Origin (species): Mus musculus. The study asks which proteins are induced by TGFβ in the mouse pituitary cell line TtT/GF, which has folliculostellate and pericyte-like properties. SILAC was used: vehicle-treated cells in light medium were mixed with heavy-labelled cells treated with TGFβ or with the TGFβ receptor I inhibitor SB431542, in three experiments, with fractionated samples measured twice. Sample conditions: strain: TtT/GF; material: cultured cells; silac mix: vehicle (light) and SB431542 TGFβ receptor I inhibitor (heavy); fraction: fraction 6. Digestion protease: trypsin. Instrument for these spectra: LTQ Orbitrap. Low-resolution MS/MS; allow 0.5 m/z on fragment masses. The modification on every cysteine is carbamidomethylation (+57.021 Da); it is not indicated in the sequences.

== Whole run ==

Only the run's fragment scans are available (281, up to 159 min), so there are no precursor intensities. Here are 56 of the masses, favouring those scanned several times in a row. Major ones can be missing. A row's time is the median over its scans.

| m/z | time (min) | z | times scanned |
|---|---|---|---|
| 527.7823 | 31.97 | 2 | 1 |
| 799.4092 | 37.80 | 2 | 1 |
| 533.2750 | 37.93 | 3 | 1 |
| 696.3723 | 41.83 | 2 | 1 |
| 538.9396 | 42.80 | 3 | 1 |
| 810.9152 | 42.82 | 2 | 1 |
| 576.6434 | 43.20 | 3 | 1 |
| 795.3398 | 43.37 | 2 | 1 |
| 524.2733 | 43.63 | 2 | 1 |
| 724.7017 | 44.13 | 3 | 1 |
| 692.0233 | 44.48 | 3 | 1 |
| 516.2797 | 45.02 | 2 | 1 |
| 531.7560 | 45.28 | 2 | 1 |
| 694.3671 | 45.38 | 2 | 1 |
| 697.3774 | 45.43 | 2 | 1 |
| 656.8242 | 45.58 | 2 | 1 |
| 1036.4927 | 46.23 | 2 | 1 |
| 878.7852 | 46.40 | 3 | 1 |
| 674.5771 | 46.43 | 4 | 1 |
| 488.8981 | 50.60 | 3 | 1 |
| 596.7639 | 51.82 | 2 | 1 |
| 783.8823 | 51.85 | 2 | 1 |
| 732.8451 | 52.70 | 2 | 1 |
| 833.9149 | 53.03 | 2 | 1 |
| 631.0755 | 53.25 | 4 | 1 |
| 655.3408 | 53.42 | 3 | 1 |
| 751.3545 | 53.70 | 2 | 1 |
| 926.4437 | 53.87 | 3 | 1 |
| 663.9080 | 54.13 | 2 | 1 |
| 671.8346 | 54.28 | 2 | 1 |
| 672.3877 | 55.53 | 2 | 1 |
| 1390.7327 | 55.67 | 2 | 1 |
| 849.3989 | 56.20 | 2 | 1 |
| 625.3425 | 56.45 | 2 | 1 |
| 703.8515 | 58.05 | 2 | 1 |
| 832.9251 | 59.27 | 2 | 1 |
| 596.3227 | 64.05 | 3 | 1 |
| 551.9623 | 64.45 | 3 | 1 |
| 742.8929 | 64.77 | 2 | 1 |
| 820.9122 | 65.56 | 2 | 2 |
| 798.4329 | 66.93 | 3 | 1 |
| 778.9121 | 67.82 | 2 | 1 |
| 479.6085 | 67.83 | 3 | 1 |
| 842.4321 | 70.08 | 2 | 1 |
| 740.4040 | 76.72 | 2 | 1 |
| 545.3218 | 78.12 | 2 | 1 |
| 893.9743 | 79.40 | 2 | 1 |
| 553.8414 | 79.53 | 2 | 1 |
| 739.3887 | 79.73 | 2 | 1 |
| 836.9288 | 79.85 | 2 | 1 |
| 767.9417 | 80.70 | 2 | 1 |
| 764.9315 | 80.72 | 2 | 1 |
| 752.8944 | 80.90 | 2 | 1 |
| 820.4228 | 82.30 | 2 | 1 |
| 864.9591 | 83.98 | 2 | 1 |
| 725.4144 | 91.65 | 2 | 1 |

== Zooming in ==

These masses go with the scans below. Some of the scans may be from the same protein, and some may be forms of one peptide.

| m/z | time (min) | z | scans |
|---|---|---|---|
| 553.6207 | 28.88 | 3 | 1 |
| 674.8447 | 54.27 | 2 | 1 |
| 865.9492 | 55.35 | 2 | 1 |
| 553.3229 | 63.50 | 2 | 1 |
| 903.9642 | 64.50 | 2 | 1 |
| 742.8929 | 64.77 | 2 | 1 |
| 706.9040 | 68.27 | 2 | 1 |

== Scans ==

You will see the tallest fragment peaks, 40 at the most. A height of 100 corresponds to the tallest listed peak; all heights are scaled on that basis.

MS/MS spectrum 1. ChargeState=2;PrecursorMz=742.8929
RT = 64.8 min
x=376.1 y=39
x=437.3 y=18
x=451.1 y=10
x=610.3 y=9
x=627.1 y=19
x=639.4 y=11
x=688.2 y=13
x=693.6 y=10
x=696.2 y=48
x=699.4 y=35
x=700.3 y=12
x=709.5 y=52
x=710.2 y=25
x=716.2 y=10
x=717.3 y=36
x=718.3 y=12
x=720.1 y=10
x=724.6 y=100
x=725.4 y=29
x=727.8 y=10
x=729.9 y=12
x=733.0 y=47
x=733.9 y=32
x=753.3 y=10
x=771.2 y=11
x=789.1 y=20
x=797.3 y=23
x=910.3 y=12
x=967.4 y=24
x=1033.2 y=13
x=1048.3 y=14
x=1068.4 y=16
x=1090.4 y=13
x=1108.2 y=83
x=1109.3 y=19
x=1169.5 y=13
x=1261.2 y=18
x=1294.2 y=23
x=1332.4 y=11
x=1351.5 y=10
First choice: DTVTTGLTGAMNVAK[Label:13C(6)], near certain, 99%
Peak labels: 437.3 [y4], 639.4 [y6], 696.2 [y7], 797.3 [y8], 910.3 [y9], 967.4 [y10], 1068.4 [y11], 1169.5 [y12], 688.2 [b7], 789.1 [b8], 1048.3 [b11], 1261.2 [b13], 1332.4 [b14], 1351.5 [y14-H2O], 771.2 [b8-H2O]

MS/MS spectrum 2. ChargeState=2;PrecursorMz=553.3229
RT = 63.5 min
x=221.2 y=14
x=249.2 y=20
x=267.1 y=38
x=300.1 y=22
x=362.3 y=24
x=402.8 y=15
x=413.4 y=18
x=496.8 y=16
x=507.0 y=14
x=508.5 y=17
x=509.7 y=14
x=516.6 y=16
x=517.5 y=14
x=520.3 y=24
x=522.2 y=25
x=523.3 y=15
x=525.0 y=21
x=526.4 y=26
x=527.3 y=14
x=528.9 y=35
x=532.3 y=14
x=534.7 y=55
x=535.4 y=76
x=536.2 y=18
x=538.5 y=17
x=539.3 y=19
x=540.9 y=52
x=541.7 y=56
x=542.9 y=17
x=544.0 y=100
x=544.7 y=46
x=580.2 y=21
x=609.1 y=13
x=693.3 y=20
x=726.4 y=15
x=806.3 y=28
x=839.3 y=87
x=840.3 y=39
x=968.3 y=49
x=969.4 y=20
First choice: HELAEIIFK[Label:13C(6)], near certain, 99%
Peak labels: 300.1 [y2], 413.4 [y3], 526.4 [y4], 726.4 [y6], 839.3 [y7], 267.1 [b2], 580.2 [b5], 693.3 [b6], 249.2 [b2-H2O], 544.0 [precursor-H2O++], 840.3 [y7 M+1]

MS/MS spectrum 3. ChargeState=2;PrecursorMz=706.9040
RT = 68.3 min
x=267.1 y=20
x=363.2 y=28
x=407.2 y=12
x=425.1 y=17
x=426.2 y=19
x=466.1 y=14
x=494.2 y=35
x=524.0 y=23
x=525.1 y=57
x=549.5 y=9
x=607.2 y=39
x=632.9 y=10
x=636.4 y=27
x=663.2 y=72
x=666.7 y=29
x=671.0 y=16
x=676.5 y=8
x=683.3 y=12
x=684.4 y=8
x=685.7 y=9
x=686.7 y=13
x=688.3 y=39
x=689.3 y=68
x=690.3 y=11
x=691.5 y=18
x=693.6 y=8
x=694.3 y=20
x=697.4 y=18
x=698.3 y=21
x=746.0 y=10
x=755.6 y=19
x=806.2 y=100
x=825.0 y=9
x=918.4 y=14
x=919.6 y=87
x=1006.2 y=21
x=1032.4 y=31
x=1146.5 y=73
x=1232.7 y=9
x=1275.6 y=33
First choice: HENIIGINDIIR[Label:13C(6)], near certain, 99%
Peak labels: 407.2 [y3], 636.4 [y5], 806.2 [y7], 919.6 [y8], 1032.4 [y9], 1146.5 [y10], 1275.6 [y11], 267.1 [b2], 494.2 [b4], 607.2 [b5], 1006.2 [b9], 1232.7 [b11], 466.1 [a4]

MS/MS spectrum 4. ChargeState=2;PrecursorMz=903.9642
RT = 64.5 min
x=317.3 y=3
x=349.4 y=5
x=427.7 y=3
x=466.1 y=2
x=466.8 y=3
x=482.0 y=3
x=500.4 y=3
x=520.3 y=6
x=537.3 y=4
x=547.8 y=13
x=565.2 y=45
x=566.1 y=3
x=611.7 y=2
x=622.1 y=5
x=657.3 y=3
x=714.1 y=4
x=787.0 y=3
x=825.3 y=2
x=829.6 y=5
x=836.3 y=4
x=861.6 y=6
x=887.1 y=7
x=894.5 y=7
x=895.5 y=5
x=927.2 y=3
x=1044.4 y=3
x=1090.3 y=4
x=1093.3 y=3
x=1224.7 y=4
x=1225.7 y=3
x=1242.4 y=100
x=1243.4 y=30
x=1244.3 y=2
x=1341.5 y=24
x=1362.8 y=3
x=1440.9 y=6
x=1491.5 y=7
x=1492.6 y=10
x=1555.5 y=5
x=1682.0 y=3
First choice: HNDVVPTMAQGVIEYK[Label:13C(6)], very likely, 95%; HNDVVPTMAQGVLEYK[Label:13C(6)], long shot, 5%
These differ only by I and L, which have the same mass.
Peak labels (best match): 657.3 [y5], 714.1 [y6], 1044.4 [y9], 1242.4 [y11], 1341.5 [y12], 1555.5 [y14], 466.1 [b4], 565.2 [b5], 1093.3 [b10], 1491.5 [b14], 825.3 [y7-NH3], 537.3 [a5], 566.1 [b5 M+1], 1243.4 [y11 M+1]

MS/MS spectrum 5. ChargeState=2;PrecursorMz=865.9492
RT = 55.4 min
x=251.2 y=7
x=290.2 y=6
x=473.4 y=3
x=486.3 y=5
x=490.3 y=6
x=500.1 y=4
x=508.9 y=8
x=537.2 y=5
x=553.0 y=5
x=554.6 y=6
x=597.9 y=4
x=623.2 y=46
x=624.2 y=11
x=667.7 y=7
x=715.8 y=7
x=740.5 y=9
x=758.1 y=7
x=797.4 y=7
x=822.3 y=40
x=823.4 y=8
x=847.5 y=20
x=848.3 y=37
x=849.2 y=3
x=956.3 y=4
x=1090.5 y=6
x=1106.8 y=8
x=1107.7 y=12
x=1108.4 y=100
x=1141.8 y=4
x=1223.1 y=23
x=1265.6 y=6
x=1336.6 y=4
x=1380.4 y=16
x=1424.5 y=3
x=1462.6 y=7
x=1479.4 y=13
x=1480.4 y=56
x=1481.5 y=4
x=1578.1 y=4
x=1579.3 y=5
First choice: HIGSIDPTCNVADVVK[Label:13C(6)], near certain, 99%
Peak labels: 537.2 [y5], 1108.4 [y10], 554.6 [y10++], 1336.6 [y12], 1480.4 [y14], 797.4 [y15++], 251.2 [b2], 623.2 [b6], 597.9 [b11++], 1265.6 [b12], 1380.4 [b13], 1479.4 [b14], 1090.5 [y10-H2O], 290.2 [b3-H2O], 490.3 [b5-H2O], 740.5 [b14++ or y14++], 624.2 [b6 M+1], 1481.5 [y14 M+1]

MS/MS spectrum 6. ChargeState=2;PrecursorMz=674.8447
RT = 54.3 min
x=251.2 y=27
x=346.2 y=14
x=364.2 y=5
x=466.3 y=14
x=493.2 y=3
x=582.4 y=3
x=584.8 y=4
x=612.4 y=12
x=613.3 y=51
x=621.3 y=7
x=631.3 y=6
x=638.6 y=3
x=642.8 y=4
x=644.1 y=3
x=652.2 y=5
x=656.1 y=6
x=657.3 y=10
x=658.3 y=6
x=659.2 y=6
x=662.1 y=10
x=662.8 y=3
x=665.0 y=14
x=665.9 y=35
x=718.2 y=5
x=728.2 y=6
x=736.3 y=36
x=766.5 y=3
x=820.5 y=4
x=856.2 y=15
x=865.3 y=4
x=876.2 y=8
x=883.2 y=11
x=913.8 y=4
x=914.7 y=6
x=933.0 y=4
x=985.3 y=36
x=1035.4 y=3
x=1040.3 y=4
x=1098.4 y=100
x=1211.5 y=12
First choice: HLIEQDFPGMR[Label:13C(6)], near certain, 99%
Peak labels: 466.3 [y4], 613.3 [y5], 728.2 [y6], 856.2 [y7], 985.3 [y8], 1098.4 [y9], 1211.5 [y10], 251.2 [b2], 364.2 [b3], 493.2 [b4], 621.3 [b5], 736.3 [b6], 883.2 [b7], 346.2 [b3-H2O], 718.2 [b6-H2O], 865.3 [b7-H2O], 665.9 [precursor-H2O++]

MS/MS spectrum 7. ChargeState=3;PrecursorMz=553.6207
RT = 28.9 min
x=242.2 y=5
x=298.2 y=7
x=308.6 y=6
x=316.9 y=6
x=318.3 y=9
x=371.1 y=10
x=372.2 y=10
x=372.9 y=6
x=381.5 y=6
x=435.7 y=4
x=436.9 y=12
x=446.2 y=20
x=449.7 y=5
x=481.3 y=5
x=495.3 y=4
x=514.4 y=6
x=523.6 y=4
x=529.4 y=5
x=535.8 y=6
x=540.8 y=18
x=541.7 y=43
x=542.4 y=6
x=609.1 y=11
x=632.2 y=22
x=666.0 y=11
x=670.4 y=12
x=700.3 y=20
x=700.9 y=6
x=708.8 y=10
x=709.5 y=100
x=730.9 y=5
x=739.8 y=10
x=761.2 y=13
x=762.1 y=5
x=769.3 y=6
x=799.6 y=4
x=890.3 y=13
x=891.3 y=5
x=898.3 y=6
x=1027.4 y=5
First choice: R[Label:13C(6)]K[Label:13C(6)]EDEVEEWQHR[Label:13C(6)], near certain, 99%
Peak labels: 318.3 [y2], 446.2 [y3], 632.2 [y4], 761.2 [y5], 890.3 [y6], 495.3 [y7++], 670.4 [b5], 769.3 [b6], 898.3 [b7], 449.7 [b7++], 1027.4 [b8], 514.4 [b8++], 436.9 [y6-H2O++], 730.9 [b11-H2O++], 739.8 [b11++ or y11-H2O++], 762.1 [y5 M+1], 891.3 [y6 M+1]

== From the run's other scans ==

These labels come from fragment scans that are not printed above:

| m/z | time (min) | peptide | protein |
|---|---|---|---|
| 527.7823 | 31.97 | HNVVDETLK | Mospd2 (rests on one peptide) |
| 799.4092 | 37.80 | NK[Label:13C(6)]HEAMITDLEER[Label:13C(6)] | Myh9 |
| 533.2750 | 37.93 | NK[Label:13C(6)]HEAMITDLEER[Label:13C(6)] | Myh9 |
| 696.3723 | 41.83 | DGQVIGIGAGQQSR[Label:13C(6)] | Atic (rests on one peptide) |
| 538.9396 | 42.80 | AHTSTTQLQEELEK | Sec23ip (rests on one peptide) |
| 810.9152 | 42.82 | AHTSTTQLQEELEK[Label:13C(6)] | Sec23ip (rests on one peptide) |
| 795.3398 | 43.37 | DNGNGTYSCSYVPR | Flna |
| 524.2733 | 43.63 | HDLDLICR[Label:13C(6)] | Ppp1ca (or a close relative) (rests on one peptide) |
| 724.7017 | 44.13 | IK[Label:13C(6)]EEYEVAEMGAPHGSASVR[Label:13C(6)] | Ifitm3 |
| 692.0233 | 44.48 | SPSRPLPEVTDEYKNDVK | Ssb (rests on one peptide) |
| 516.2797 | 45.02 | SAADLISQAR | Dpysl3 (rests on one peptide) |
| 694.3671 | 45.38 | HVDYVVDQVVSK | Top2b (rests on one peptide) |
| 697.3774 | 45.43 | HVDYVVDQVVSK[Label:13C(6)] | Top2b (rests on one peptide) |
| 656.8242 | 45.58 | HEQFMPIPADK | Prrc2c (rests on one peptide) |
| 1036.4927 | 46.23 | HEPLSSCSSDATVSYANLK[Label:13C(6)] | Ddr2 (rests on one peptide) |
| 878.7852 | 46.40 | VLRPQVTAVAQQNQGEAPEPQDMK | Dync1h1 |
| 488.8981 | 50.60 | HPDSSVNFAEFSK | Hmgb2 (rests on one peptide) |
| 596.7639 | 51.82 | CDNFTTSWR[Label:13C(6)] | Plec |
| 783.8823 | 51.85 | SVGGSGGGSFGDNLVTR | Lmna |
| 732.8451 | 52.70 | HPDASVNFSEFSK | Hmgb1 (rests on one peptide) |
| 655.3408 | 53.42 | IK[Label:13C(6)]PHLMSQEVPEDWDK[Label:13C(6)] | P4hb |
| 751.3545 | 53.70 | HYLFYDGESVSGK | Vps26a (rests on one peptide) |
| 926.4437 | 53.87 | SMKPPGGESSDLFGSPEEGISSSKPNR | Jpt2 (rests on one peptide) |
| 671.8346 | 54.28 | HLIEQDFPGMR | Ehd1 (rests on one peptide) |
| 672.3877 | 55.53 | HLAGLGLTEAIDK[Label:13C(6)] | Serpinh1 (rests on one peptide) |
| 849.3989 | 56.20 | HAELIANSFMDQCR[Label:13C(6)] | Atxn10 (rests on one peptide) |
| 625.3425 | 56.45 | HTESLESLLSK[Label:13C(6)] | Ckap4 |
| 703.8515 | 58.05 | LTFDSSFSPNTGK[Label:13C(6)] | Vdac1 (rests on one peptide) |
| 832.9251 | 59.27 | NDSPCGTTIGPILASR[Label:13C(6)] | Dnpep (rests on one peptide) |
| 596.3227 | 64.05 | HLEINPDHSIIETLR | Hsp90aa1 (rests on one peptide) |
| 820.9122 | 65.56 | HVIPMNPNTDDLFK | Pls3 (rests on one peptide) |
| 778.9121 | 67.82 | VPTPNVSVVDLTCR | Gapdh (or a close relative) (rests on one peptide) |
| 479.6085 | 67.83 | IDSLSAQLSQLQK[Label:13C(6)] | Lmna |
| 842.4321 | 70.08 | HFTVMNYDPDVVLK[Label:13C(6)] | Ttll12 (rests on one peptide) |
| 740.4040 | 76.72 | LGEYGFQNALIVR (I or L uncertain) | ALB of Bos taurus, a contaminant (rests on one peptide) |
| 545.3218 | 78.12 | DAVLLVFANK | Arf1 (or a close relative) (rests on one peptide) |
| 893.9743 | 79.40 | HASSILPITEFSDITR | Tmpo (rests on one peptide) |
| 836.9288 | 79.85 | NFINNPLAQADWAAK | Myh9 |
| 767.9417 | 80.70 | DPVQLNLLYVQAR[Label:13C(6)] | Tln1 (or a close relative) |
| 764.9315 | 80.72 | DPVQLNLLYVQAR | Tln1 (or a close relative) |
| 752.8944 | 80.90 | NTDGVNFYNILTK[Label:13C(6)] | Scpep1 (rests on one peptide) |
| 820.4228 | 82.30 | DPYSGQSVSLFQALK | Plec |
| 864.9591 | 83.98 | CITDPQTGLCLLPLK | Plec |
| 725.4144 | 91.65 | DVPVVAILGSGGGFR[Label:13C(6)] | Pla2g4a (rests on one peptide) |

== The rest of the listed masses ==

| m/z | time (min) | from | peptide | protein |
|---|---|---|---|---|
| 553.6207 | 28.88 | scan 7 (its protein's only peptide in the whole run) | R[Label:13C(6)]K[Label:13C(6)]EDEVEEWQHR[Label:13C(6)] | Ezr (rests on one peptide) |
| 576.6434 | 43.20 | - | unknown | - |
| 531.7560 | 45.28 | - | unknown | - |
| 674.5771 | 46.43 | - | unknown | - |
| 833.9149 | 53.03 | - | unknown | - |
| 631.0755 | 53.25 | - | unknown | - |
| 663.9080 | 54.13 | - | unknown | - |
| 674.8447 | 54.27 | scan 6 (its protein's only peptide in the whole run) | HLIEQDFPGMR[Label:13C(6)] | Ehd1 (rests on one peptide) |
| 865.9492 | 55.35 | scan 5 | HIGSIDPTCNVADVVK[Label:13C(6)] | Pdk3 |
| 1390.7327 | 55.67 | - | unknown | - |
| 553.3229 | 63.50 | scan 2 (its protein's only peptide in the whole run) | HELAEIIFK[Label:13C(6)] | Mrps17 (rests on one peptide) |
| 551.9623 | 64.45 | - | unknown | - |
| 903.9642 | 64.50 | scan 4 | HNDVVPTMAQGVIEYK[Label:13C(6)] | Pdk3 (or a close relative) |
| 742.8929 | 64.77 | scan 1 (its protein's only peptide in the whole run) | DTVTTGLTGAMNVAK[Label:13C(6)] | Plin4 (rests on one peptide) |
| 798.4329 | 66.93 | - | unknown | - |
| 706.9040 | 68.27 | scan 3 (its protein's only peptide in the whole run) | HENIIGINDIIR[Label:13C(6)] | Mapk1 (rests on one peptide) |
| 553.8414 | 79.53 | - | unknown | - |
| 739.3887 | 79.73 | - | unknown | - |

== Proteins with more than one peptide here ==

- Scans 4 and 5: 2 peptides of [Pyruvate dehydrogenase (acetyl-transferring)] kinase isozyme 3, mitochondrial (Pdk3, Q922H2). These scans cover residues 119-134 and 183-198 of its 415 residues. 1 of the peptides could also come from a close relative.